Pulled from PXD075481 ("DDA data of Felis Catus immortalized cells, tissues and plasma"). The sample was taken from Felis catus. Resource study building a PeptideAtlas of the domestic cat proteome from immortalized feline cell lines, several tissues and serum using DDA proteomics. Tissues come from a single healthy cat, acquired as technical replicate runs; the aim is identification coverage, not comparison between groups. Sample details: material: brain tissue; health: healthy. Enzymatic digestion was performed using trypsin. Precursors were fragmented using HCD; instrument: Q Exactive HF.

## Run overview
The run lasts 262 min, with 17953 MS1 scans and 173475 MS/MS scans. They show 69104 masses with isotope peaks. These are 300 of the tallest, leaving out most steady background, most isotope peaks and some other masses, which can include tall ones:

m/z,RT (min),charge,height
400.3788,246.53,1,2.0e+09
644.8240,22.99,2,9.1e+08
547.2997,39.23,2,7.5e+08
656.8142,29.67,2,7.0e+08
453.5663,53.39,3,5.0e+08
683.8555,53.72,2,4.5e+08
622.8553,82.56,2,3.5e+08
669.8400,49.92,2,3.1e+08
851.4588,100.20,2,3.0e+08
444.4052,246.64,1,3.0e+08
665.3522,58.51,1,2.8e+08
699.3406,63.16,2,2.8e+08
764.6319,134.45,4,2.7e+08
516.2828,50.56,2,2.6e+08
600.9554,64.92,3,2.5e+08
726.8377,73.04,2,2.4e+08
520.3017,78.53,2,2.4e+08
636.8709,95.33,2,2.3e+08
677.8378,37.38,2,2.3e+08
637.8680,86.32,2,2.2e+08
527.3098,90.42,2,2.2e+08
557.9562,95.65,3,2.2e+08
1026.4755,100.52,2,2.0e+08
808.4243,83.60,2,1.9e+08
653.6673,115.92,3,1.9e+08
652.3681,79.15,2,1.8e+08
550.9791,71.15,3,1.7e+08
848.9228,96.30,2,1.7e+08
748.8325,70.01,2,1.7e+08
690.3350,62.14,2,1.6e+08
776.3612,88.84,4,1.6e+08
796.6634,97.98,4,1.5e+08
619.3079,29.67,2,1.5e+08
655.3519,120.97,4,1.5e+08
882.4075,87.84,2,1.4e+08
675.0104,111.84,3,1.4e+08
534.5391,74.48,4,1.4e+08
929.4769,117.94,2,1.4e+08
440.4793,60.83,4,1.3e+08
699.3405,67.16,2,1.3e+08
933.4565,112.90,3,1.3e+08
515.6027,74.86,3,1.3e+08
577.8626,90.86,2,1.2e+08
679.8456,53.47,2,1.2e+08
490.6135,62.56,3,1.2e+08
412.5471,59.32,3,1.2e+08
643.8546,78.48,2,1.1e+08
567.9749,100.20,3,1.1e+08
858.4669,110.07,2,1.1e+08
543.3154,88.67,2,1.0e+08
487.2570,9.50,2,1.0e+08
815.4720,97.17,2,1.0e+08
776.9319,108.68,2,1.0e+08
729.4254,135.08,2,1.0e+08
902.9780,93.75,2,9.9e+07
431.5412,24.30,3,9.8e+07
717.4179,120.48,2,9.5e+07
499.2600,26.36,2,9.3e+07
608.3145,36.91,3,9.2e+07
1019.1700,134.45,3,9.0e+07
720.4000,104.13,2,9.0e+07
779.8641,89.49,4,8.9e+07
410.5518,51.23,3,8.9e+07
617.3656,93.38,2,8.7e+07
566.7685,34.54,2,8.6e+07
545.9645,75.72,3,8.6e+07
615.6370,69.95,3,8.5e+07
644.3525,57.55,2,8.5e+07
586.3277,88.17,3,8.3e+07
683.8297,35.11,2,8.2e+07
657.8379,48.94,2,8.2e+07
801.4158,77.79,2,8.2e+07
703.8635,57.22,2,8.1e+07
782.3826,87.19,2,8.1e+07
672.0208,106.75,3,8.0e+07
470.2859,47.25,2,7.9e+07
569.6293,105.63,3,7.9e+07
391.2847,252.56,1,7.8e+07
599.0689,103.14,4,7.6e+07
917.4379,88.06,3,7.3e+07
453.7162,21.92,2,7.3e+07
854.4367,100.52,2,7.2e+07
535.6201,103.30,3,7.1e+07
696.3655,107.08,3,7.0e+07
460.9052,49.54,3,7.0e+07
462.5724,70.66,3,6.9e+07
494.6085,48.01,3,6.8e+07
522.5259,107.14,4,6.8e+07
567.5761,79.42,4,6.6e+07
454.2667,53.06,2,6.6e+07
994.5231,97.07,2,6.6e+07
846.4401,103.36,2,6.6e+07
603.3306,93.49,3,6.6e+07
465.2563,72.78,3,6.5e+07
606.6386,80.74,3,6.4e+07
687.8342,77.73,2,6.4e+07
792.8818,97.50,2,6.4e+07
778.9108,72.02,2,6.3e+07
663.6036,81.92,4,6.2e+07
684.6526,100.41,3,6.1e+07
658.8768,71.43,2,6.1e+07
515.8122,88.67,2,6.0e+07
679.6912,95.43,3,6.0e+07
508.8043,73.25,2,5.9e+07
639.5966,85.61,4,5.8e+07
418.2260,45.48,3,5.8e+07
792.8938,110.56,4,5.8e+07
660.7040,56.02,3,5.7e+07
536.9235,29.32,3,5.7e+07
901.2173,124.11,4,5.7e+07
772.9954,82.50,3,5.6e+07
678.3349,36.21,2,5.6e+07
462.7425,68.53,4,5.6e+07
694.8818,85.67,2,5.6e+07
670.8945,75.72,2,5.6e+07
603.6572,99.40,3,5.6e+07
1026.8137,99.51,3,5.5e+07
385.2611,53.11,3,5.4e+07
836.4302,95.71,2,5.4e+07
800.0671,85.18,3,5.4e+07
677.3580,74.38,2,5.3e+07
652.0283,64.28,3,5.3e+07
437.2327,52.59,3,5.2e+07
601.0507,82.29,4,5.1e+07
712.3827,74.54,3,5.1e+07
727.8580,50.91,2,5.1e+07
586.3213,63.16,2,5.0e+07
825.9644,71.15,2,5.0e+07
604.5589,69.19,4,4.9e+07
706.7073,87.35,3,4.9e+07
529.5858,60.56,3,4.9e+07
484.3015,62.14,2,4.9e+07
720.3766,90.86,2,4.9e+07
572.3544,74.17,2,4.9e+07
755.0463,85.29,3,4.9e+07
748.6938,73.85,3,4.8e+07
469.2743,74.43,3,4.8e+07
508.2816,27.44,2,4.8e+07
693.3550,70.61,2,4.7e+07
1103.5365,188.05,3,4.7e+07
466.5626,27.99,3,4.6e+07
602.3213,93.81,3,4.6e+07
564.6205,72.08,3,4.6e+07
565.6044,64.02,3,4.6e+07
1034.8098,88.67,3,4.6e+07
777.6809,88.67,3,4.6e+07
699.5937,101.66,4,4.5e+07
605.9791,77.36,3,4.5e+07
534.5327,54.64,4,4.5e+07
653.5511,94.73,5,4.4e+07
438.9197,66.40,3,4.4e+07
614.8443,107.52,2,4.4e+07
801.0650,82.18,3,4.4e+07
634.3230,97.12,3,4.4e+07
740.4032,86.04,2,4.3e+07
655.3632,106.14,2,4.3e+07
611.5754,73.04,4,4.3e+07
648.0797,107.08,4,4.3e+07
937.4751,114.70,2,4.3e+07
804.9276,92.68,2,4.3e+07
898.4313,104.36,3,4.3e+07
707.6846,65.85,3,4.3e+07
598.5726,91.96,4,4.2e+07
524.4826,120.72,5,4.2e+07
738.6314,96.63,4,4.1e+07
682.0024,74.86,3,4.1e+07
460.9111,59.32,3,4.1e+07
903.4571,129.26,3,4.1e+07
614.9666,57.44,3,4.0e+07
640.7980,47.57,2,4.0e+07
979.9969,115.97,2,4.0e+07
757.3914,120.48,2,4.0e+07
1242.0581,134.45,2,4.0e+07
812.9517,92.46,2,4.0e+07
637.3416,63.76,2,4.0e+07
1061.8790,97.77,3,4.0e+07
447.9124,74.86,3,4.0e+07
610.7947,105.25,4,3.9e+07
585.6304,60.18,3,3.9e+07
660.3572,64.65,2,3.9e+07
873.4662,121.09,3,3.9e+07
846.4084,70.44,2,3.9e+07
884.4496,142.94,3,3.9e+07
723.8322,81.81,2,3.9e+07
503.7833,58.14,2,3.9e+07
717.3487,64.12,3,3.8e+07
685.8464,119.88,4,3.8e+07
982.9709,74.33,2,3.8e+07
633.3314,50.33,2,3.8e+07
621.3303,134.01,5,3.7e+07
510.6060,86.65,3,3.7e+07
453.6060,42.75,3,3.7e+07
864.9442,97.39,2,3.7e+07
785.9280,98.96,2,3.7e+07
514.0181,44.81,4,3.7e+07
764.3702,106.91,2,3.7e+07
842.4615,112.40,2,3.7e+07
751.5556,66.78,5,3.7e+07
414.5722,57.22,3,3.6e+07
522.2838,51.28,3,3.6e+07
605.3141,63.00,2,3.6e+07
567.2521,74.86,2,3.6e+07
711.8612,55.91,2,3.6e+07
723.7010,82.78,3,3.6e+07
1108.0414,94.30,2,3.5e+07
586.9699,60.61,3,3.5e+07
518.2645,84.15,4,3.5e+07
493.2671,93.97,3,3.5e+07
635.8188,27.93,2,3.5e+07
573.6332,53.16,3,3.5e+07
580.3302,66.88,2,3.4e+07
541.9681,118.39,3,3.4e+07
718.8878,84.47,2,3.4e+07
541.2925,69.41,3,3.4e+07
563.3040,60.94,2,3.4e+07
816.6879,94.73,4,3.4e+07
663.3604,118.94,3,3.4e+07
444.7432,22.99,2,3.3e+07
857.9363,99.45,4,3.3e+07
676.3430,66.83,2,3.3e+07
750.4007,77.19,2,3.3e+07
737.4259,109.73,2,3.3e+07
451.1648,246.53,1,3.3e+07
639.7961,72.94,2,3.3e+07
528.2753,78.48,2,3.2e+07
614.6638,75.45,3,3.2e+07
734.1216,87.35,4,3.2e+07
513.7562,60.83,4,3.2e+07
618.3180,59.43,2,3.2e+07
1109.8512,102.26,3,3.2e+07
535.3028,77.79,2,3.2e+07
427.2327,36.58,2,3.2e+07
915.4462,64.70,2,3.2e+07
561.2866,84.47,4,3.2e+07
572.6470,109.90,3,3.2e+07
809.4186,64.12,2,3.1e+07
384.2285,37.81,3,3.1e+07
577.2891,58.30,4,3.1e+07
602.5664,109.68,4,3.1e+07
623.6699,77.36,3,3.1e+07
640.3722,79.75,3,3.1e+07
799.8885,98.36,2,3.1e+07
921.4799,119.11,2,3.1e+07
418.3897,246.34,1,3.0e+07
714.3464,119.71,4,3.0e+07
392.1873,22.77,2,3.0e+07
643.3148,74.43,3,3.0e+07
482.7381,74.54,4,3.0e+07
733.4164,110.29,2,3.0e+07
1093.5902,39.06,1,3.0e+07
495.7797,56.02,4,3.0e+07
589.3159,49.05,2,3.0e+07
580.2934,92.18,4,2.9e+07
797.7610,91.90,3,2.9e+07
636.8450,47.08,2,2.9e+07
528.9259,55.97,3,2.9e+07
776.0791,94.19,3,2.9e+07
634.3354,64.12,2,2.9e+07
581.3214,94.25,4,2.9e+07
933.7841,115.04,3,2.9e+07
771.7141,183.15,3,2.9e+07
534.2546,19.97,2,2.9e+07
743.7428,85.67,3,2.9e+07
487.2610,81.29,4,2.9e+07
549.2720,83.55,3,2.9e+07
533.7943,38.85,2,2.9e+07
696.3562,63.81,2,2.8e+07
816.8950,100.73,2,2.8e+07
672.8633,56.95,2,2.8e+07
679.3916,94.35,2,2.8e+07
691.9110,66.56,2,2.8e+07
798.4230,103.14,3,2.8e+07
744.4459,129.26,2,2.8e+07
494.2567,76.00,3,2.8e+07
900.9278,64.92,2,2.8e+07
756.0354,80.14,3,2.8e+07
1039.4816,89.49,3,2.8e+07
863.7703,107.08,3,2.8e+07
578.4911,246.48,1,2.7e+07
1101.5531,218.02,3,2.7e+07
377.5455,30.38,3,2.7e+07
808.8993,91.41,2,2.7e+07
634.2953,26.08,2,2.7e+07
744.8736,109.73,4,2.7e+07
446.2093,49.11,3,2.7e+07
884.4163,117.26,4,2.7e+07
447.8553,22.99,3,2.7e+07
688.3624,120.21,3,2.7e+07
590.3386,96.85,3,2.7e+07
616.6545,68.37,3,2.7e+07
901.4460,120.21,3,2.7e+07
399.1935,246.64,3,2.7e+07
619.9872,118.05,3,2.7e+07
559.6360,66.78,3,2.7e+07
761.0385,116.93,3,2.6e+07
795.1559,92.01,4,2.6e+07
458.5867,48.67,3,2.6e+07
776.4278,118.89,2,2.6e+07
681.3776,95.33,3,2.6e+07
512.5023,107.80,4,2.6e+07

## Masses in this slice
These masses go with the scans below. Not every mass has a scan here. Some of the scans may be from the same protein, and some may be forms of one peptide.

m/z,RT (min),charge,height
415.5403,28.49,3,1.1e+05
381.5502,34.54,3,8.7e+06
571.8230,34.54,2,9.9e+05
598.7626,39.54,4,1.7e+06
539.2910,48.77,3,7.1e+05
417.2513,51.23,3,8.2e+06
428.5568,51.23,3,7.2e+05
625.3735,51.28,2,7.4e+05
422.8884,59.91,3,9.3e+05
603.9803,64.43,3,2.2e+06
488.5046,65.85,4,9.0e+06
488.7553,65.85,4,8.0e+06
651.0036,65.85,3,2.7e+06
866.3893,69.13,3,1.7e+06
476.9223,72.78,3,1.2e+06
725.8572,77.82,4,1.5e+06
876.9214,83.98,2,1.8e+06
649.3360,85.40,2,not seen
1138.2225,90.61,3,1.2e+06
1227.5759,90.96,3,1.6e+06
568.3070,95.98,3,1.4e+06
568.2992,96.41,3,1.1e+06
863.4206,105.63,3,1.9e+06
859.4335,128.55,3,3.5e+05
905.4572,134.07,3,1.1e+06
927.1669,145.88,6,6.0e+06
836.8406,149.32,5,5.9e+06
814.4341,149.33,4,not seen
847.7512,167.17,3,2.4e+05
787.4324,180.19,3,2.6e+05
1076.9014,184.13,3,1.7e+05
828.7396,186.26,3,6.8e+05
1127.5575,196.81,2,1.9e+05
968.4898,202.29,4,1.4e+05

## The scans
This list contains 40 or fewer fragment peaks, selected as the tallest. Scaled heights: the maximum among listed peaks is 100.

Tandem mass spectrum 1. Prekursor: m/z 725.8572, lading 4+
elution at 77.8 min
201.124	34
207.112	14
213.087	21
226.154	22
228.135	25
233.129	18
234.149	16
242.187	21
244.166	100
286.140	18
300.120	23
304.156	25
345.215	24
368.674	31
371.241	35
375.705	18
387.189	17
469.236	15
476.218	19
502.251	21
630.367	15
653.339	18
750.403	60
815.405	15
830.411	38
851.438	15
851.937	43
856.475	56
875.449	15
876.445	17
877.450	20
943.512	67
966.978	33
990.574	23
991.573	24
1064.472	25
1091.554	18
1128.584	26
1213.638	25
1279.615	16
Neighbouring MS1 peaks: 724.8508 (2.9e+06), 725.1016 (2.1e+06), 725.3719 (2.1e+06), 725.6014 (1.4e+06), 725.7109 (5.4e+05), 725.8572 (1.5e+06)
What it could be:
- SMKEPLEAQNIPDSFGNVSPEMKPVR: 0.90
From: Cystatin LXN-type domain-containing protein (LXN, A0ABI7WYP2)
Ion assignments: y3 = 371.241, y5 = 630.367, y7 = 856.475, y8 = 943.512, y11 = 1213.638, y15^2 = 830.411, b4 = 476.218, b7 = 815.405, int(PDS) = 300.120

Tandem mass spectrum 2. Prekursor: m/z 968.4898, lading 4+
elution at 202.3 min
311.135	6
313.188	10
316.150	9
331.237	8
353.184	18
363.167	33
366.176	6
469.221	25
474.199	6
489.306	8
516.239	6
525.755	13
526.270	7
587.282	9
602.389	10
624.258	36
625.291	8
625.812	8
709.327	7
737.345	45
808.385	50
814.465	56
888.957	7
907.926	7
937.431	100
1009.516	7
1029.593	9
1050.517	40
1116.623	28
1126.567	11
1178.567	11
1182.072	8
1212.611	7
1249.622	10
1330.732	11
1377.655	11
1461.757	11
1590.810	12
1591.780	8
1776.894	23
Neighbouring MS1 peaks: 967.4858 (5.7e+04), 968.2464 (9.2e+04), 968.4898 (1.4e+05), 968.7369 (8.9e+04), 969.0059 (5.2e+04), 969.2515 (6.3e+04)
What it could be: no confident match

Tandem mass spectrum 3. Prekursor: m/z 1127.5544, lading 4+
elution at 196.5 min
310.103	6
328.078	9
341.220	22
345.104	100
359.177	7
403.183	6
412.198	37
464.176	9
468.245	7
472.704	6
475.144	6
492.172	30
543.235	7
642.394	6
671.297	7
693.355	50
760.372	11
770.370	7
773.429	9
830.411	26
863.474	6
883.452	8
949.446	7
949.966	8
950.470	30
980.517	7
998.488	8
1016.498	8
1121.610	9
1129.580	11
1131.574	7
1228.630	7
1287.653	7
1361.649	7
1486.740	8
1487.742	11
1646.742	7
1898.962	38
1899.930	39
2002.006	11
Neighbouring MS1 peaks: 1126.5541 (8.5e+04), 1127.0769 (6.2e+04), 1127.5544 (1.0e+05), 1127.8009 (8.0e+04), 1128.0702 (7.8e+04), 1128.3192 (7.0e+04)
What it could be:
- NDDFIEFDYTILLHDIASQEIIPWQ(deam)MQVLWHPQYGTK isolated at M+2: 0.55
- NDDFIEFDYTILLHDIASQEIIPWQMQVLWHPQYGTK isolated at M+3: 0.20
- NDDFIEFDYTILLHDIASQEIIPWQMQ(deam)VLWHPQYGTK isolated at M+2: 0.10
The extra dalton could be deamidation or an isotope peak.
From: Cystatin LXN-type domain-containing protein (LXN, A0ABI7WYP2)
Ion assignments for the first candidate: y4 = 468.245, y6 = 693.355, y7 = 830.411, y8 = 1016.498, y9 = 1129.580, y10 = 1228.630, y12 = 1487.742, y15 = 1899.930, y15^2 = 950.470, b3 = 345.104, b4 = 492.172, y8-H2O = 998.488, b3-NH3 = 328.078, b4-NH3 = 475.144, a4 = 464.176, int(QVL) = 341.220, int(MQV) = 359.177

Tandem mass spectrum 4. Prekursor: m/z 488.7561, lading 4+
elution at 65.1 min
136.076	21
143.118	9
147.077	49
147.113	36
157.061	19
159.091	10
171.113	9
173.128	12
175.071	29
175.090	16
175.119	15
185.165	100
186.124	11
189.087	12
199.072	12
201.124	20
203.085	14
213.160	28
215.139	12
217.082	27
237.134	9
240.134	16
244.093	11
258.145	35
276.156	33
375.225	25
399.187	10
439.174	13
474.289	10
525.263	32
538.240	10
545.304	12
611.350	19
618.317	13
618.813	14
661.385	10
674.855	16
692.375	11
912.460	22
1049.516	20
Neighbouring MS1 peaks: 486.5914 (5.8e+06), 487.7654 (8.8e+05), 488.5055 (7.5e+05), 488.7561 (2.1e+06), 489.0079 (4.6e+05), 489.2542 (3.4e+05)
What it could be:
- VLSSSEISVHWDHVVEK isolated at M+1: 0.99
From: Contactin-1 (CNTN1, A0ABI7YJX7)
Ion assignments: y1 = 147.113, y2 = 276.156, y3 = 375.225, y4 = 474.289, y5 = 611.350, y7 = 912.460, y8 = 1049.516, y8^2 = 525.263, y10^2 = 618.317, y11^2 = 674.855, b2 = 213.160, y2-H2O = 258.145, a2 = 185.165, int(SS-CO) = 147.077, int(SS-H2O) = 157.061, int(LS-CO) = 173.128, int(SS) = 175.071, int(SE-CO) = 189.087, int(SE-H2O) = 199.072, int(LS) = 201.124, int(SE) = 217.082, int(VH) = 237.134, int(HWD) = 439.174, int(VHWD) = 538.240, immonium W = 159.091, y10^2 13C = 618.813

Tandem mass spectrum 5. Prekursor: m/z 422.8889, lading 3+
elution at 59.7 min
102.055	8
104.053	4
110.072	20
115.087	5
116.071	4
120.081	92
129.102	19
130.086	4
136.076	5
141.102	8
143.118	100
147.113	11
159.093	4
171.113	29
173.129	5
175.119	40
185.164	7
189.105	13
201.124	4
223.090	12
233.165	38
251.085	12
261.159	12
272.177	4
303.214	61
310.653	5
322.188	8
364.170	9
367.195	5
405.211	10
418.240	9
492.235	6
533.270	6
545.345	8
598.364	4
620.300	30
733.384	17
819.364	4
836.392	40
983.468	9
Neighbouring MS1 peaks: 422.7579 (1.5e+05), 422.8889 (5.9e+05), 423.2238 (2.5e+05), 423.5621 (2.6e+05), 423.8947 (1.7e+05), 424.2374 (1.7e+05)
What it could be:
- FQLKESDKDR isolated at M+1: 0.45
From: Protein kinase C (PRKCB, A0ABI7YS37), if the peptide is right
Ion assignments: y1 = 175.119, y3 = 418.240, y4 = 533.270, y5 = 620.300, y5^2 = 310.653, b6 = 733.384, b6^2 = 367.195, immonium E = 102.055, immonium F = 120.081

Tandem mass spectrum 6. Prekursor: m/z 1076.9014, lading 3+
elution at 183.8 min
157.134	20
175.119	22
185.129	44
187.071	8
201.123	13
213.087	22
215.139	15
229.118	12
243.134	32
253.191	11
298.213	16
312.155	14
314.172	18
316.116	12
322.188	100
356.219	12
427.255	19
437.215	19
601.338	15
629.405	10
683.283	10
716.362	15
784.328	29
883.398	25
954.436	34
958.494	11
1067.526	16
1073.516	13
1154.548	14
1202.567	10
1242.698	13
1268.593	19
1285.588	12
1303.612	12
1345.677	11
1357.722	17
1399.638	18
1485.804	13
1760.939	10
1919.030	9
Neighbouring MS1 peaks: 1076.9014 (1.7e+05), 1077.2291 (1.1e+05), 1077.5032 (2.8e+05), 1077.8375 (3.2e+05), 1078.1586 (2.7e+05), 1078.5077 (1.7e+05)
What it could be:
- LALELPDVTNEDSAFQKDLEELEVILRE: 0.90
From: Regulator of microtubule dynamics protein 3 (RMDN3, A0ABI7XJ25)
Ion assignments: y5 = 629.405, y10 = 1242.698, y11 = 1357.722, y12 = 1485.804, y14 = 1760.939, y16 = 1919.030, b2 = 185.129, b3 = 298.213, b4 = 427.255, y18-NH3^2 = 1073.516, a2 = 157.134, int(PDV) = 312.155, int(ALE) = 314.172, int(LEL) = 356.219
Apparently also in the isolation window: KMDLIDLEDETIDAEVMNSLAVTMDDFR [z=3] - y1 = 175.119, y2 = 322.188, y3 = 437.215, b5 = 601.338, y5 = 683.283, b6 = 716.362, y6 = 784.328, y7 = 883.398, y8 = 954.436, b8 = 958.494, y9 = 1067.526, y10 = 1154.548, b10 = 1202.567, y11 = 1268.593, b11 = 1303.612, y12 = 1399.638

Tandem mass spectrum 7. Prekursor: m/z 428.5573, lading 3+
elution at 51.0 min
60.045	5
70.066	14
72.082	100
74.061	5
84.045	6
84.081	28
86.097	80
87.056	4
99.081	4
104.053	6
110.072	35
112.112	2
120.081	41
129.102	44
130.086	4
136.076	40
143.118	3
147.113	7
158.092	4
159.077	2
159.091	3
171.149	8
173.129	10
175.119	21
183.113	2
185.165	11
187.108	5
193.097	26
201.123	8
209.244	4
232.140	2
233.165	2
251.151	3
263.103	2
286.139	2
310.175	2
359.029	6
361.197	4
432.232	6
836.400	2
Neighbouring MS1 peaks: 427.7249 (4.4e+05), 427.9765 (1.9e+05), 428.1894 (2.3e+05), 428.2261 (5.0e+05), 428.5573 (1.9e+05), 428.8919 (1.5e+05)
What it could be:
- GYVKEQFAWR: 0.45
From: Small ribosomal subunit protein eS10 (A0ABI8ABG1), if the peptide is right
Ion assignments: y1 = 175.119, y2 = 361.197, y3 = 432.232, y6 = 836.400, y1-NH3 = 158.092, a2 = 193.097, immonium V = 72.082, immonium E-H2O = 84.045, immonium K-NH3 = 84.081, immonium F = 120.081, immonium Y = 136.076, immonium W = 159.091

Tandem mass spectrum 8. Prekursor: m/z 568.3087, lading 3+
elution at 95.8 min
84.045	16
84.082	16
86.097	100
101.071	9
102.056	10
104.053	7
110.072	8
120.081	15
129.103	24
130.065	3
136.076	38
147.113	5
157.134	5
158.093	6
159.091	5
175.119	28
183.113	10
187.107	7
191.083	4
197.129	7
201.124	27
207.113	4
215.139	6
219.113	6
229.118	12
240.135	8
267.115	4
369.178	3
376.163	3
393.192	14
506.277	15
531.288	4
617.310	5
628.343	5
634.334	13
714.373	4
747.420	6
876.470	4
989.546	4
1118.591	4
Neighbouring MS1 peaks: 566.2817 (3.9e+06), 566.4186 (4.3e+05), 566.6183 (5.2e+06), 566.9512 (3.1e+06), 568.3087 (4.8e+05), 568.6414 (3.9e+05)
What it could be:
- LDVEKELEIQISMR: 0.99
From: RUN domain-containing protein (RUFY3, A0ABI7X7X1)
Ion assignments: y1 = 175.119, y3 = 393.192, y4 = 506.277, y5 = 634.334, y6 = 747.420, y7 = 876.470, y8 = 989.546, y9 = 1118.591, b2 = 229.118, b6 = 714.373, y1-NH3 = 158.093, y3-NH3 = 376.163, y5-NH3 = 617.310, a2 = 201.124, immonium E-H2O = 84.045, immonium K-NH3 = 84.082, immonium L/I = 86.097, immonium Q = 101.071, immonium E = 102.056, immonium M = 104.053

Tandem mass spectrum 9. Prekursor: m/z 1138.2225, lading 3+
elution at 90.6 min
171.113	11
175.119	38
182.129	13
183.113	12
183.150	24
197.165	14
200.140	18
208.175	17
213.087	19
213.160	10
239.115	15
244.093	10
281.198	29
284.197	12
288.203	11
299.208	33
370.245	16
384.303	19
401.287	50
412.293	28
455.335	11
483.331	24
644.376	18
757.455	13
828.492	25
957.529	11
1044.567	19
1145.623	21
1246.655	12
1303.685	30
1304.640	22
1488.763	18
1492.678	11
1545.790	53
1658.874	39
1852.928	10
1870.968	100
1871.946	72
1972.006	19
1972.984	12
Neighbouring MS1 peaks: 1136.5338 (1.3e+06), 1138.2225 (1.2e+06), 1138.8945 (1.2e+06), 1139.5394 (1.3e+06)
What it could be:
- KAVLASMDNENMHTPDIGGQGTTSEAIQDIIR: 0.99
From: Isocitrate dehydrogenase [NAD] subunit, mitochondrial (IDH3G, A0ABI7VT04)
Ion assignments: y1 = 175.119, y2 = 288.203, y3 = 401.287, y5 = 644.376, y6 = 757.455, y7 = 828.492, y8 = 957.529, y9 = 1044.567, y10 = 1145.623, y11 = 1246.655, y12 = 1303.685, y14 = 1488.763, y15 = 1545.790, y16 = 1658.874, y18 = 1870.968, y19 = 1972.006, b2 = 200.140, b3 = 299.208, b4 = 412.293, b5 = 483.331, y18-H2O = 1852.928, y28-NH3^2 = 1492.678, b2-H2O = 182.129, b2-NH3 = 183.113, b3-H2O = 281.198, a5 = 455.335, int(AV) = 171.113, int(PD) = 213.087, int(VL) = 213.160, int(HT) = 239.115, int(NE) = 244.093, int(AVL) = 284.197

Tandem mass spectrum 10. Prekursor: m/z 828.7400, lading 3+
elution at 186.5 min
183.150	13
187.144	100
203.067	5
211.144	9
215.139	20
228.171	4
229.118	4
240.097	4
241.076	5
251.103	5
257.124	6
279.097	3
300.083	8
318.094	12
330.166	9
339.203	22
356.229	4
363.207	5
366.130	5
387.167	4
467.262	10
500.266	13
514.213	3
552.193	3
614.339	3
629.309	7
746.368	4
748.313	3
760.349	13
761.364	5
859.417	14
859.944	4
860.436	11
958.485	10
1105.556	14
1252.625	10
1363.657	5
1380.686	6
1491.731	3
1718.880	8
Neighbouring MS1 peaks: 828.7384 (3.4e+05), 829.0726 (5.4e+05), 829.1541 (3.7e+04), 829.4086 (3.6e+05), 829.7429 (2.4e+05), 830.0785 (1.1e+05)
What it could be:
- TLDSDYAPLQQFFVVMEHCLK: 0.99
From: RUN domain-containing protein (RUFY3, A0ABI7X7X1)
Ion assignments: y3 = 363.207, y4 = 500.266, y5 = 629.309, y6 = 760.349, y7 = 859.417, y8 = 958.485, y9 = 1105.556, y10 = 1252.625, y11 = 1380.686, y14 = 1718.880, y14^2 = 859.944, b2 = 215.139, b3 = 330.166, y11-NH3 = 1363.657, y12-NH3^2 = 746.368, b5-H2O = 514.213, b7-H2O = 748.313, a2 = 187.144, int(PL-CO) = 183.150, int(DS) = 203.067, int(PL) = 211.144, int(LD) = 229.118, int(HC) = 241.076, int(DY-CO) = 251.103, int(QQ) = 257.124, int(DY) = 279.097, int(DSD-H2O) = 300.083, int(DSD) = 318.094, int(PLQ) = 339.203, int(SDY) = 366.130, int(PLQQ) = 467.262

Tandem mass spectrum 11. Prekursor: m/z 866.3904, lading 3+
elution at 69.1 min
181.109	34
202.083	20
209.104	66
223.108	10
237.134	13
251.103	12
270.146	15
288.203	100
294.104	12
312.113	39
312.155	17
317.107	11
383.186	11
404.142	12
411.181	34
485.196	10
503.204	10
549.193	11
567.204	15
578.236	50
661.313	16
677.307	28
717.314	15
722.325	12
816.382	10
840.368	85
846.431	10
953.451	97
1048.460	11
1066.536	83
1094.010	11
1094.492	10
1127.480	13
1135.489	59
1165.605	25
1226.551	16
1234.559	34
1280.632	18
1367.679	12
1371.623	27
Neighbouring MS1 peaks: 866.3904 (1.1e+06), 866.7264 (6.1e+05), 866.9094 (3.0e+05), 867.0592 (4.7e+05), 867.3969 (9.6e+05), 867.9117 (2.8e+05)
What it could be:
- HACVPVDFEEVHVSSNADEEDIR: 0.99
From: Isocitrate dehydrogenase [NAD] subunit, mitochondrial (IDH3G, A0ABI7VT04)
Ion assignments: y2 = 288.203, y5 = 661.313, y9 = 1048.460, y10 = 1135.489, y11 = 1234.559, y12 = 1371.623, y19^2 = 1094.010, b2 = 209.104, b3 = 312.113, b4 = 411.181, b7 = 722.325, b10 = 1127.480, b11 = 1226.551, y12-H2O^2 = 677.307, b3-H2O = 294.104, a2 = 181.109, a4 = 383.186, int(SN) = 202.083, int(VH) = 237.134, int(PVD) = 312.155, int(PVDFEE) = 717.314

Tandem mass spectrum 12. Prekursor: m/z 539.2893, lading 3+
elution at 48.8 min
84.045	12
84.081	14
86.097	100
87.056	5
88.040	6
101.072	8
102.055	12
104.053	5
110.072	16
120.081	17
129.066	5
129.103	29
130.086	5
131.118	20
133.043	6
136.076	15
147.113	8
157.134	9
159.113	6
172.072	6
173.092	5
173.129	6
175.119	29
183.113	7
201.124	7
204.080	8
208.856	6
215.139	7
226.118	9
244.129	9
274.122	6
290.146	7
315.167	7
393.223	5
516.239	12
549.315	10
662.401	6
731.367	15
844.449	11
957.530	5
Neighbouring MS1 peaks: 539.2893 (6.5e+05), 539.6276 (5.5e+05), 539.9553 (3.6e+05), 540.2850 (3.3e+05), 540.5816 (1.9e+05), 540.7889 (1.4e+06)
What it could be:
- LC(cam)AATAAILSKPEDR: 0.99
From: D-dopachrome decarboxylase (DDT, M3WBD6)
Ion assignments: y1 = 175.119, y2 = 290.146, y4 = 516.239, y6 = 731.367, y7 = 844.449, y8 = 957.530, b2 = 274.122, int(AAT-H2O) = 226.118, int(AAT) = 244.129, int(AATA) = 315.167, immonium E-H2O = 84.045, immonium K-NH3 = 84.081, immonium L/I = 86.097, immonium D = 88.040, immonium E = 102.055, immonium C(cam) = 133.043

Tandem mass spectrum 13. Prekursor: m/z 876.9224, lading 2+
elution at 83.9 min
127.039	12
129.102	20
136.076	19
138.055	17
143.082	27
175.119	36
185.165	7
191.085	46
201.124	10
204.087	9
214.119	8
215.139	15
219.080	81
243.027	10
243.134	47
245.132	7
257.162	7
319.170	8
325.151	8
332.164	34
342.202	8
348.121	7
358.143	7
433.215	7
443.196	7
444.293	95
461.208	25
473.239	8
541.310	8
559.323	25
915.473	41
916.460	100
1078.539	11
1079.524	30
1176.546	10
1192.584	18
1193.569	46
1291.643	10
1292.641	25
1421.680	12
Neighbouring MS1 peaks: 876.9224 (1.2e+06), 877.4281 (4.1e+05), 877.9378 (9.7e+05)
What it could be: no peptide assigned

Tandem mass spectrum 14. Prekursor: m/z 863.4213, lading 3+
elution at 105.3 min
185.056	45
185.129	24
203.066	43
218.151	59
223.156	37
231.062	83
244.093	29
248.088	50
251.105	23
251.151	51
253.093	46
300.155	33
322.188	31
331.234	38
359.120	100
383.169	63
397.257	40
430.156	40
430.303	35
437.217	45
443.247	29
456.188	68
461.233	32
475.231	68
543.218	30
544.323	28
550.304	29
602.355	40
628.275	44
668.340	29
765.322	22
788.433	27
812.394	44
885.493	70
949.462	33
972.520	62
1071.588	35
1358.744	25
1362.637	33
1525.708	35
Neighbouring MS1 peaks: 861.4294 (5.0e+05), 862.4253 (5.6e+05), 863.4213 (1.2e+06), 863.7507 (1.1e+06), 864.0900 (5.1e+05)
What it could be:
- DDQASYVAWGHSTVVSPWGDVLAK: 0.99
From: Omega-amidase NIT2 (NIT2, A0ABI7X8I0)
Ion assignments: y2 = 218.151, y3 = 331.234, y4 = 430.303, y6 = 602.355, y7 = 788.433, y8 = 885.493, y8^2 = 443.247, y9 = 972.520, y10 = 1071.588, y13 = 1358.744, b2 = 231.062, b3 = 359.120, b4 = 430.156, a2 = 203.066, int(LA) = 185.129, int(DQ) = 244.093, int(SY) = 251.105, int(GHST) = 383.169, int(PWGD) = 456.188, int(PWGDVL) = 668.340

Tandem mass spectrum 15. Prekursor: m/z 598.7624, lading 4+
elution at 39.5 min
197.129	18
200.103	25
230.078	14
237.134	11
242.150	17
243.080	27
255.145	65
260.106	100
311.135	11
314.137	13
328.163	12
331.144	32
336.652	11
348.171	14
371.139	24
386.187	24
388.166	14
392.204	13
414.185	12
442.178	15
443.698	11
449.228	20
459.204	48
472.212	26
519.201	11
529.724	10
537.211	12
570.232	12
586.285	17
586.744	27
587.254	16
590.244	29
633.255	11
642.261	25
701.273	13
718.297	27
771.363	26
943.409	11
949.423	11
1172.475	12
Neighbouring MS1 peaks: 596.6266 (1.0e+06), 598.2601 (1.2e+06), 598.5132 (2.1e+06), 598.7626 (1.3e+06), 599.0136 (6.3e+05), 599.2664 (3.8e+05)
What it could be: no peptide assigned

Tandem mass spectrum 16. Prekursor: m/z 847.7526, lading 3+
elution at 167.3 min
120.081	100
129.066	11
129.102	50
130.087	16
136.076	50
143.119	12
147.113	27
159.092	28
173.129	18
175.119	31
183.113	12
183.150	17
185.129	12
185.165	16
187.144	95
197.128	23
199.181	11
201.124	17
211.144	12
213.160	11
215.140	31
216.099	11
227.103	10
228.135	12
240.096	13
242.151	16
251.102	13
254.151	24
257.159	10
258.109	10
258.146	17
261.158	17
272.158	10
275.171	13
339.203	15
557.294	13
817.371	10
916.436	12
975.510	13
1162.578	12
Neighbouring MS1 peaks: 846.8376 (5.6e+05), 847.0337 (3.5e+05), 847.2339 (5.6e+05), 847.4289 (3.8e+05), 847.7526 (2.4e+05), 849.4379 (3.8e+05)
Against scan 10, the neutral mass is about 57.04 Da heavier. Recurring here: that scan's b2. Shifted by that mass: scan 10's y6 to 817.371, y7 to 916.436, y9 to 1162.578.
What it could be:
- TLDSDYAPLQQFFVVMEHC(cam)LK: 0.90
From: RUN domain-containing protein (RUFY3, A0ABI7X7X1)
Ion assignments: y1 = 147.113, y6 = 817.371, y7 = 916.436, y9 = 1162.578, b2 = 215.140, y1-H2O = 129.102, y1-NH3 = 130.087, b2-H2O = 197.128, a2 = 187.144, int(PL-CO) = 183.150, int(PL) = 211.144, int(LQ) = 242.151, int(PLQ) = 339.203, immonium F = 120.081, immonium Y = 136.076

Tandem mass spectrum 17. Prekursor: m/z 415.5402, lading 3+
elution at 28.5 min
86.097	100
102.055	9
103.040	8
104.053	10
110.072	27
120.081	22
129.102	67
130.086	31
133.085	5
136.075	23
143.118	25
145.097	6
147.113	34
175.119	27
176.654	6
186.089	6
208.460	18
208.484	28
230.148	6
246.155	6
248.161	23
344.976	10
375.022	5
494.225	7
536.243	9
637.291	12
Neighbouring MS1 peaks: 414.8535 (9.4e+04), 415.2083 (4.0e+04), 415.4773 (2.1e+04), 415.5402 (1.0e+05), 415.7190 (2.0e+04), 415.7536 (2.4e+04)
What it could be: not identified

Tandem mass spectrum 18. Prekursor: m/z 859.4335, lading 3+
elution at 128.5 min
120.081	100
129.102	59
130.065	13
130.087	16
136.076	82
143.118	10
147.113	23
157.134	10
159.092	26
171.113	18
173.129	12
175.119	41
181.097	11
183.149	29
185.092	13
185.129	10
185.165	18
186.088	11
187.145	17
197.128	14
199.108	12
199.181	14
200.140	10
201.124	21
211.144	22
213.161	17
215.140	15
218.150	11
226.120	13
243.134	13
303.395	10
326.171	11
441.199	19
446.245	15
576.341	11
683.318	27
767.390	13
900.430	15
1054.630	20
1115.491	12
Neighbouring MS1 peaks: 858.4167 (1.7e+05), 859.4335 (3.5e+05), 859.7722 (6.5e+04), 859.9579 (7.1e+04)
What it could be:
- FSEAEHWLDYFPPLAIEDLKR: 0.60
From: leucine--tRNA ligase (LARS1, A0ABI7Y1U2), if the peptide is right
Ion assignments: y1 = 175.119, y9 = 1054.630, y10^2 = 576.341, b9 = 1115.491, y3-NH3^2 = 200.140, immonium F = 120.081, immonium Y = 136.076, immonium W = 159.092

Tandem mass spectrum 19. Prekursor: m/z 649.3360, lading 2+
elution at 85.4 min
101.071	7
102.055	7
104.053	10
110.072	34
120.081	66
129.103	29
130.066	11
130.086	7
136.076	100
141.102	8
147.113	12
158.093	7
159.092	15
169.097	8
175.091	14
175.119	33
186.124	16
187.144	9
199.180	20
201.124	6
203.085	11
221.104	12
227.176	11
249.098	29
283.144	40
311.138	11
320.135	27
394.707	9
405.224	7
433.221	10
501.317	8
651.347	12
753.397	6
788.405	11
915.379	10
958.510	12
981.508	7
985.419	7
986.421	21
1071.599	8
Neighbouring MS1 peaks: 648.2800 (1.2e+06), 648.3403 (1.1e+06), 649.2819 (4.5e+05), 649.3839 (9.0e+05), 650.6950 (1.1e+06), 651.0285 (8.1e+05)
What it could be:
- LGLDFEIATYR: 0.60
- KKSSSSLGSSSSR: 0.10
More than one sequence is compatible with the scan.
From: Keratin 88 (KRT88, A0ABI8ALE0) (or a close relative), if the peptide is right
Ion assignments for the first candidate: y1 = 175.119, b7 = 788.405, y1-NH3 = 158.093, immonium E = 102.055, immonium F = 120.081, immonium Y = 136.076

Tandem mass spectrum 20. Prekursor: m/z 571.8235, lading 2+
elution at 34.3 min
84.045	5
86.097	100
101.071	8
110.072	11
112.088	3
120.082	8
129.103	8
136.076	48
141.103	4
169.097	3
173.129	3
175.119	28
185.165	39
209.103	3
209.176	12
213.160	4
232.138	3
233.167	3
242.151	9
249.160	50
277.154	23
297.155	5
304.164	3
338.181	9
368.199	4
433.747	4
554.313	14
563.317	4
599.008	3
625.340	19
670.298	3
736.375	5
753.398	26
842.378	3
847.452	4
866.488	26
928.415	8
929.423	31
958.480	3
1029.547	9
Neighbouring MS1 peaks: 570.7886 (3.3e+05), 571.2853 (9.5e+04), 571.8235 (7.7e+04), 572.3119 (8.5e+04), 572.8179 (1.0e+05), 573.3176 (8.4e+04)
What it could be:
- IYIQAHIER: 0.99
From: Protein kinase C (PRKCB, A0ABI7YS37)
Ion assignments: y1 = 175.119, y2 = 304.164, y4 = 554.313, y5 = 625.340, y6 = 753.398, y7 = 866.488, y7^2 = 433.747, y8 = 1029.547, b2 = 277.154, y6-NH3 = 736.375, y6-H2O^2 = 368.199, a2 = 249.160, precursor-NH3^2 = 563.317, int(AH) = 209.103, int(IQ) = 242.151, immonium E-H2O = 84.045, immonium L/I = 86.097, immonium Q = 101.071, immonium H = 110.072, immonium R-NH3 = 112.088, immonium Y = 136.076

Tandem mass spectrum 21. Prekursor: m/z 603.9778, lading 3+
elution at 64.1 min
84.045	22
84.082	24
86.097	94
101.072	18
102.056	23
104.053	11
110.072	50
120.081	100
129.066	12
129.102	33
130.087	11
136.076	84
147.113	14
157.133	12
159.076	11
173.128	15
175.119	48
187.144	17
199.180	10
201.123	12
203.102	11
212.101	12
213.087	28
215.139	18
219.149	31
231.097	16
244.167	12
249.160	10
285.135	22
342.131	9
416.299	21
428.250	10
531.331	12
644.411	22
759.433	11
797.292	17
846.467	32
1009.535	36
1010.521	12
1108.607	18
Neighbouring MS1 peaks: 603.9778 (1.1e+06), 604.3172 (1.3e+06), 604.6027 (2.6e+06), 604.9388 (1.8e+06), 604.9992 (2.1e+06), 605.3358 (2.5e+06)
What it could be:
- AGTEETIVYSDIDLKR: 0.99
From: Omega-amidase NIT2 (NIT2, A0ABI7X8I0)
Ion assignments: y1 = 175.119, y3 = 416.299, y4 = 531.331, y5 = 644.411, y6 = 759.433, y7 = 846.467, y8 = 1009.535, y9 = 1108.607, b2 = 129.066, b3-H2O = 212.101, a2 = 101.072, int(GT) = 159.076, int(TI-CO) = 187.144, int(TE-CO) = 203.102, int(TE-H2O) = 213.087, int(TI) = 215.139, int(TE) = 231.097, immonium E-H2O = 84.045, immonium K-NH3 = 84.082, immonium L/I = 86.097, immonium E = 102.056, immonium Y = 136.076

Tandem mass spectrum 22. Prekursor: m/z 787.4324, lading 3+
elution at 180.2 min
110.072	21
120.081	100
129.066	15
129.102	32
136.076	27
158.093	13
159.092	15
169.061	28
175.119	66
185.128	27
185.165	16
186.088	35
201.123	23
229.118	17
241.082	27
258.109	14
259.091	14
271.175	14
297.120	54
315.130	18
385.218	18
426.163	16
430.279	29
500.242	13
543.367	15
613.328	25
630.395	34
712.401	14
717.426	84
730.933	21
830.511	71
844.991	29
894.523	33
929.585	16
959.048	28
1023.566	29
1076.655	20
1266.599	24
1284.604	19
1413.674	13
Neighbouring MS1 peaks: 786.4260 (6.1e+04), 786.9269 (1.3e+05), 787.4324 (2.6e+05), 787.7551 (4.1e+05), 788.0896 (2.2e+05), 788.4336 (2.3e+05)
What it could be:
- EGQEEVLDRLDFVLSSLAALR: 0.99
From: Regulator of microtubule dynamics protein 3 (RMDN3, A0ABI7XJ25)
Ion assignments: y1 = 175.119, y4 = 430.279, y5 = 543.367, y6 = 630.395, y7 = 717.426, y8 = 830.511, y9 = 929.585, y10 = 1076.655, y13^2 = 730.933, y15^2 = 844.991, y16^2 = 894.523, y17^2 = 959.048, y18^2 = 1023.566, b3 = 315.130, b11 = 1284.604, y1-NH3 = 158.093, y2-NH3 = 271.175, b2-H2O = 169.061, b3-H2O = 297.120, b4-H2O = 426.163, b11-H2O = 1266.599, b12-H2O = 1413.674, int(LA) = 185.128, int(GQ) = 186.088, int(LS) = 201.123, int(EV) = 229.118, int(EE-H2O) = 241.082, int(QE) = 258.109, int(EE) = 259.091, int(LDR) = 385.218, immonium F = 120.081

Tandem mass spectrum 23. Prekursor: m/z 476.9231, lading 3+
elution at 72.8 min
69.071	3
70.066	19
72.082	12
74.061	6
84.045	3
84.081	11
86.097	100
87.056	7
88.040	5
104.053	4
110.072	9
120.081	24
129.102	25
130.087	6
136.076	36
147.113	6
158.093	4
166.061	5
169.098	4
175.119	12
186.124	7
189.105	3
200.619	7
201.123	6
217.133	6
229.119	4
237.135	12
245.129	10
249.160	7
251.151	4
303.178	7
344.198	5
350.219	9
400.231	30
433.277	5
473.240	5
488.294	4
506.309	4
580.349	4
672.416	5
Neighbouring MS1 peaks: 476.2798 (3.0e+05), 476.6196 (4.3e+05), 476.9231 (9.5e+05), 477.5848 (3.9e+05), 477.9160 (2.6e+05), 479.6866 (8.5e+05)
What it could be:
- PFVELDTNLPAGR: 0.99
From: D-dopachrome decarboxylase (DDT, M3WBD6)
Ion assignments: y1 = 175.119, y3 = 303.178, y4 = 400.231, y4^2 = 200.619, b2 = 245.129, b3 = 344.198, b4 = 473.240, y1-NH3 = 158.093, a2 = 217.133, int(PA) = 169.098, int(VE-CO) = 201.123, int(VE) = 229.119, immonium P = 70.066, immonium V = 72.082, immonium T = 74.061, immonium E-H2O = 84.045, immonium L/I = 86.097, immonium N = 87.056, immonium D = 88.040, immonium F = 120.081
Apparently also in the isolation window: VHLVGIDIFTGKK [z=3] - y1 = 147.113, b2 = 237.135, b3 = 350.219, y4 = 433.277, b5 = 506.309, y5 = 580.349

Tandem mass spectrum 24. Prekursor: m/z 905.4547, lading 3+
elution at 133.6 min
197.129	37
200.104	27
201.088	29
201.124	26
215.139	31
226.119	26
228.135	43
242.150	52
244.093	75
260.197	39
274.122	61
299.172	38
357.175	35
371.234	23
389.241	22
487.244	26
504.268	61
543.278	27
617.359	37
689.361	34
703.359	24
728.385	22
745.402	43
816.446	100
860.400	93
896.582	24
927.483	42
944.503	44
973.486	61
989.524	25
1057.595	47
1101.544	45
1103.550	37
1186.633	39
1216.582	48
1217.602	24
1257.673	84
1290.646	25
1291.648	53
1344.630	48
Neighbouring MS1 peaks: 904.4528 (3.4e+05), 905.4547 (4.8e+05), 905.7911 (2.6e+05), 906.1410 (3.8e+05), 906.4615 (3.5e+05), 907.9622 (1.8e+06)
What it could be:
- KLDGETTDLQDQIAELQAQIDELK: 0.99
From: Myosin heavy chain 10 (MYH10, A0ABI7Z1Y0)
Ion assignments: y2 = 260.197, y3 = 389.241, y4 = 504.268, y5 = 617.359, y6 = 745.402, y7 = 816.446, y8 = 944.503, y9 = 1057.595, y10 = 1186.633, y11 = 1257.673, b5 = 543.278, b8 = 860.400, b9 = 973.486, b9^2 = 487.244, b10 = 1101.544, b11 = 1216.582, b12 = 1344.630, y3-H2O = 371.234, y6-NH3 = 728.385, y8-NH3 = 927.483, int(QA) = 200.104, int(AE) = 201.088, int(LQ) = 242.150, int(QD) = 244.093, int(DLQ) = 357.175

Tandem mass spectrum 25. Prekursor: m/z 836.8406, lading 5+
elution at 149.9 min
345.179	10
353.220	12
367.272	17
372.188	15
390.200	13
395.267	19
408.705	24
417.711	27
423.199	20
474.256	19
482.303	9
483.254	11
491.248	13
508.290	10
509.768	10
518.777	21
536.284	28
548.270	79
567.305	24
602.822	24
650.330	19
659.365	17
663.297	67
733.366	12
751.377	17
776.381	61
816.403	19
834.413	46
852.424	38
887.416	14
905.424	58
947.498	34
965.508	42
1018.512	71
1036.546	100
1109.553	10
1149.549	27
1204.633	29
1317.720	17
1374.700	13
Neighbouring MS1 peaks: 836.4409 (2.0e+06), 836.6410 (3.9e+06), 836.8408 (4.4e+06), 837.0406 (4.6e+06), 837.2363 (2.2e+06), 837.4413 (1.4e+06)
What it could be: unassigned

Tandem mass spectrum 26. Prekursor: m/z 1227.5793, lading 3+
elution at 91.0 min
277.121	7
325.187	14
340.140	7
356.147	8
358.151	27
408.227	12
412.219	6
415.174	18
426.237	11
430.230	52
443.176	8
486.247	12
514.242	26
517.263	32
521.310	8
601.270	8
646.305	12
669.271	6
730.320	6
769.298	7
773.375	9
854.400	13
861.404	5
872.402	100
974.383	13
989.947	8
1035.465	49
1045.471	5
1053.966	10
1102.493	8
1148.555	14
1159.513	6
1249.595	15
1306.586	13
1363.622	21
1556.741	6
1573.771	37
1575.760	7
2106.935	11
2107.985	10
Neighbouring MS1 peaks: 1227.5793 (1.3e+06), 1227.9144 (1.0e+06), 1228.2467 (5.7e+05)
What it could be:
- YGHGVSEEDKGFGPIFEEQPINTIYPEESPEGK isolated at M+1: 0.98
From: Contactin-1 (CNTN1, A0ABI7YJX7)
Ion assignments: y4 = 430.230, y5 = 517.263, y6 = 646.305, y8 = 872.402, y9 = 1035.465, y10 = 1148.555, y11 = 1249.595, y12 = 1363.622, y14 = 1573.771, b3 = 358.151, b4 = 415.174, b5 = 514.242, b6 = 601.270, b7 = 730.320, b9 = 974.383, b10 = 1102.493, b11 = 1159.513, b12 = 1306.586, b18^2 = 989.947, b19 = 2106.935, b19^2 = 1053.966, y4-H2O = 412.219, y8-H2O = 854.400, y14-NH3 = 1556.741, b3-H2O = 340.140, b19-NH3^2 = 1045.471, a5 = 486.247, int(FE) = 277.121, int(PIN) = 325.187, int(PEE) = 356.147, int(PINT) = 426.237, int(PEES) = 443.176, int(PEESPE) = 669.271

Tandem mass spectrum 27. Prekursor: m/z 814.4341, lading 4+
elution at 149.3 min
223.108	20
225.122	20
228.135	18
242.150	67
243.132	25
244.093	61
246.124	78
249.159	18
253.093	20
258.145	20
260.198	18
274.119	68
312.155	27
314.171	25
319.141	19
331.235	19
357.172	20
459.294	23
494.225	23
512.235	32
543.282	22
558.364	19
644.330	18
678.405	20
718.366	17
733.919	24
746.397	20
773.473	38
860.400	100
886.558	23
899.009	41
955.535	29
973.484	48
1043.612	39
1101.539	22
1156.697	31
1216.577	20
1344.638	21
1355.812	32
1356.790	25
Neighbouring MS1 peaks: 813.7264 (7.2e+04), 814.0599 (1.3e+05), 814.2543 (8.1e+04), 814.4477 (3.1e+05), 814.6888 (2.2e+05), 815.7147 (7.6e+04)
What it could be:
- KLDGETTDLQDQIAELQAQIDELKVQLAK isolated at M+1: 0.95
From: Myosin heavy chain 10 (MYH10, A0ABI7Z1Y0)
Ion assignments: y3 = 331.235, y4 = 459.294, y5 = 558.364, y9 = 1043.612, y10 = 1156.697, y12 = 1355.812, y12^2 = 678.405, y16^2 = 899.009, y17^2 = 955.535, b5 = 543.282, b6 = 644.330, b8 = 860.400, b9 = 973.484, b10 = 1101.539, b11 = 1216.577, b12 = 1344.638, y13-NH3^2 = 733.919, int(VQ) = 228.135, int(LQ) = 242.150, int(QD) = 244.093, int(IAE) = 314.171

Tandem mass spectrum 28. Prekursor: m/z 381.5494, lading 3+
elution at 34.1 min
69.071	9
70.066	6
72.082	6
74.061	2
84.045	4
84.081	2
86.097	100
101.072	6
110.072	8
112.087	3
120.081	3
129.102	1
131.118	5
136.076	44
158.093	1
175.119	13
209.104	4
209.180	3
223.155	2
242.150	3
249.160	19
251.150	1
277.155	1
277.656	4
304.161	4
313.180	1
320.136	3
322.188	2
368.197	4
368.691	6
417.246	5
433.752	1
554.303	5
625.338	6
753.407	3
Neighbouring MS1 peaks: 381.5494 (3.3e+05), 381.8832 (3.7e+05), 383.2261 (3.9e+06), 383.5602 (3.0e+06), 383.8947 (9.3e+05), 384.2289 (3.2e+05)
The same neutral mass as scan 20, at another charge and at about the same time. Recurring here: that scan's b2, y1, y2, y4, y5, y6 and y7^2.
What it could be:
- IYIQAHIER: 0.99
From: Protein kinase C (PRKCB, A0ABI7YS37)
Ion assignments: y1 = 175.119, y2 = 304.161, y3 = 417.246, y4 = 554.303, y4^2 = 277.656, y5 = 625.338, y5^2 = 313.180, y6 = 753.407, y7^2 = 433.752, b2 = 277.155, y1-NH3 = 158.093, y6-H2O^2 = 368.197, y6-NH3^2 = 368.691, a2 = 249.160, int(AH) = 209.104, int(HI-CO) = 223.155, int(IQ) = 242.150, int(HI) = 251.150, int(AHI) = 322.188, immonium E-H2O = 84.045, immonium L/I = 86.097, immonium Q = 101.072, immonium H = 110.072, immonium R-NH3 = 112.087, immonium Y = 136.076

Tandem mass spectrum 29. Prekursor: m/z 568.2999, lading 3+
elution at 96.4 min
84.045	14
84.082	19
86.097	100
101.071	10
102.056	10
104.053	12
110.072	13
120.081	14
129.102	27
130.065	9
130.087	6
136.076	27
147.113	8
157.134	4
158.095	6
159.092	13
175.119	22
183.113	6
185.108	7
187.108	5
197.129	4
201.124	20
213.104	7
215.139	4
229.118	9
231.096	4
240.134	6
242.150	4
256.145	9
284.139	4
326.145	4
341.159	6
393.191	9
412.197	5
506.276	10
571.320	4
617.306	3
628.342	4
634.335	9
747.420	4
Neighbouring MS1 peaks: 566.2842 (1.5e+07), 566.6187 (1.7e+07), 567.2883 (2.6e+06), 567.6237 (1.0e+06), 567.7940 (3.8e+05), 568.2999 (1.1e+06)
The same precursor as scan 8. Recurring here: that scan's b2, y1, y3, y4, y5 and y6.
What it could be:
- LDVEKELEIQISMR: 0.90
From: RUN domain-containing protein (RUFY3, A0ABI7X7X1)
Ion assignments: y1 = 175.119, y3 = 393.191, y4 = 506.276, y5 = 634.335, y6 = 747.420, b2 = 229.118, y1-NH3 = 158.095, y5-NH3 = 617.306, a2 = 201.124, int(IQ) = 242.150, immonium E-H2O = 84.045, immonium K-NH3 = 84.082, immonium L/I = 86.097, immonium Q = 101.071, immonium E = 102.056, immonium M = 104.053

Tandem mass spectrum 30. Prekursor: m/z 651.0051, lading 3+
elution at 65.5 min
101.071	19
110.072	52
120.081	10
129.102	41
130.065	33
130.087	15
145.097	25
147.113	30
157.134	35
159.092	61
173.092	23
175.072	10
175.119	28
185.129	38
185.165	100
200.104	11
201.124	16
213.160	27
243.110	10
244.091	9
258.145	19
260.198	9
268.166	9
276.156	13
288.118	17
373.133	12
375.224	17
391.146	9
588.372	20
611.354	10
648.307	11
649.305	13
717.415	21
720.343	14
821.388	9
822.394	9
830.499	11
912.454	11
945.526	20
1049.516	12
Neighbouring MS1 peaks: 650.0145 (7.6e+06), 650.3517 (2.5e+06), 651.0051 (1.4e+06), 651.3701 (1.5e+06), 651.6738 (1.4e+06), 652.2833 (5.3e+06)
What it could be:
- VLSSSEISVHWDHVVEK: 0.90
From: Contactin-1 (CNTN1, A0ABI7YJX7)
Ion assignments: y1 = 147.113, y2 = 276.156, y3 = 375.224, y5 = 611.354, y7 = 912.454, y8 = 1049.516, b2 = 213.160, y1-H2O = 129.102, y1-NH3 = 130.087, y2-H2O = 258.145, a2 = 185.165, int(SS) = 175.072, int(LS) = 201.124, int(SSSE) = 391.146, immonium H = 110.072, immonium W = 159.092
Apparently also in the isolation window: IATADIEGSALLK [z=2] - b2 = 185.129, y2 = 260.198, y6 = 588.372, y7 = 717.415, y8 = 830.499, y9 = 945.526

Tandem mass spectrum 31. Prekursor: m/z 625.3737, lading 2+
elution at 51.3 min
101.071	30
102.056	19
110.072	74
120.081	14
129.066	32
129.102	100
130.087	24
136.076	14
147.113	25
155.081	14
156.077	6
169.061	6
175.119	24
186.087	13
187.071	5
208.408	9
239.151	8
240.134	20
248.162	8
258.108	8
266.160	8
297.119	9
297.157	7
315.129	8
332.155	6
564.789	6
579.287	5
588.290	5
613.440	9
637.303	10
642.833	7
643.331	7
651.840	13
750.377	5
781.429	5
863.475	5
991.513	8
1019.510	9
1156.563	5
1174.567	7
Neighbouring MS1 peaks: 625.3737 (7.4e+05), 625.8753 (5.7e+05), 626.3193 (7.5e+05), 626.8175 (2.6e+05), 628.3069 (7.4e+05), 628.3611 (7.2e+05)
What it could be:
- HRDIDILIVR: 0.90
From: Isocitrate dehydrogenase [NAD] subunit, mitochondrial (IDH3G, A0ABI7VT04)
Ion assignments: y1 = 175.119, y5 = 613.440, b5 = 637.303, b7 = 863.475, immonium H = 110.072

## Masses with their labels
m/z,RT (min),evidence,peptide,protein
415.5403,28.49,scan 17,unassigned,-
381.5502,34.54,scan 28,IYIQAHIER,PRKCB
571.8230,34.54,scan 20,IYIQAHIER,PRKCB
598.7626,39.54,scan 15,unassigned,-
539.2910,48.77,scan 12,LC(cam)AATAAILSKPEDR,DDT
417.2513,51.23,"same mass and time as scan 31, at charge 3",HRDIDILIVR,IDH3G
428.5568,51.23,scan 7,GYVKEQFAWR (only a guess),"Small ribosomal subunit protein eS10 (A0ABI8ABG1), if the peptide is right"
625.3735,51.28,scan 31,HRDIDILIVR,IDH3G
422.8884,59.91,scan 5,FQLKESDKDR isolated at M+1 (only a guess),"PRKCB, if the peptide is right"
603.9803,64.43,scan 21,AGTEETIVYSDIDLKR,NIT2
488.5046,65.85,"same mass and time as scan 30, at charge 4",VLSSSEISVHWDHVVEK,CNTN1
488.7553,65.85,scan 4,VLSSSEISVHWDHVVEK isolated at M+1,CNTN1
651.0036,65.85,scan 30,VLSSSEISVHWDHVVEK,CNTN1
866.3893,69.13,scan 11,HACVPVDFEEVHVSSNADEEDIR,IDH3G
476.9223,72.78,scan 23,PFVELDTNLPAGR,DDT
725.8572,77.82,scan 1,SMKEPLEAQNIPDSFGNVSPEMKPVR,LXN
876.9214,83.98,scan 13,unassigned,-
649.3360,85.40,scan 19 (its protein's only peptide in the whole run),LGLDFEIATYR (uncertain),"KRT88 (or a close relative), if the peptide is right (rests on one peptide)"
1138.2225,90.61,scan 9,KAVLASMDNENMHTPDIGGQGTTSEAIQDIIR,IDH3G
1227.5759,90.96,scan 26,YGHGVSEEDKGFGPIFEEQPINTIYPEESPEGK isolated at M+1,CNTN1
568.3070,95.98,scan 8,LDVEKELEIQISMR,RUFY3
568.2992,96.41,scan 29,LDVEKELEIQISMR,RUFY3
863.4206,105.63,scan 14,DDQASYVAWGHSTVVSPWGDVLAK,NIT2
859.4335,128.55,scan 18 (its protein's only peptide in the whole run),FSEAEHWLDYFPPLAIEDLKR (uncertain),"LARS1, if the peptide is right (rests on one peptide)"
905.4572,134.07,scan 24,KLDGETTDLQDQIAELQAQIDELK,MYH10
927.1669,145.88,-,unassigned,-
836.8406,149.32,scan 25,unassigned,-
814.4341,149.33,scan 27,KLDGETTDLQDQIAELQAQIDELKVQLAK isolated at M+1,MYH10
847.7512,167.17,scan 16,TLDSDYAPLQQFFVVMEHC(cam)LK,RUFY3
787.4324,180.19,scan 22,EGQEEVLDRLDFVLSSLAALR,RMDN3
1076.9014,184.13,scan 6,LALELPDVTNEDSAFQKDLEELEVILRE,RMDN3
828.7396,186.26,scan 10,TLDSDYAPLQQFFVVMEHCLK,RUFY3
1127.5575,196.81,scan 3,NDDFIEFDYTILLHDIASQEIIPWQ(deam)MQVLWHPQYGTK isolated at M+2 (uncertain),LXN
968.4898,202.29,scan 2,unassigned,-

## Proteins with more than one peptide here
- Scans 1 and 3: 2 peptides of Cystatin LXN-type domain-containing protein (LXN, A0ABI7WYP2). These scans cover residues 112-137 and 172-208 of its 222 residues.
- Scans 4, 26 and 30: 2 peptides of Contactin-1 (CNTN1, A0ABI7YJX7). These scans cover residues 28-60 and 819-835 of its 1018 residues.
- Scans 6 and 22: 2 peptides of Regulator of microtubule dynamics protein 3 (RMDN3, A0ABI7XJ25). These scans cover residues 85-105 and 466-493 of its 493 residues.
- Scans 8, 10, 16 and 29: 2 peptides of RUN domain-containing protein (RUFY3, A0ABI7X7X1). These scans cover residues 170-190 and 434-447 of its 697 residues.
- Scans 9, 11 and 31: 3 peptides of Isocitrate dehydrogenase [NAD] subunit, mitochondrial (IDH3G, A0ABI7VT04). These scans cover residues 77-99, 156-165 and 348-379 of its 391 residues.
- Scans 12 and 23: 2 peptides of D-dopachrome decarboxylase (DDT, M3WBD6). These scans cover residues 2-14 and 23-37 of its 118 residues.
- Scans 14 and 21: 2 peptides of Omega-amidase NIT2 (NIT2, A0ABI7X8I0). These scans cover residues 209-248 of its 274 residues.
- Scans 24 and 27: 2 peptides of Myosin heavy chain 10 (MYH10, A0ABI7Z1Y0). These scans cover residues 1080-1108 of its 2026 residues.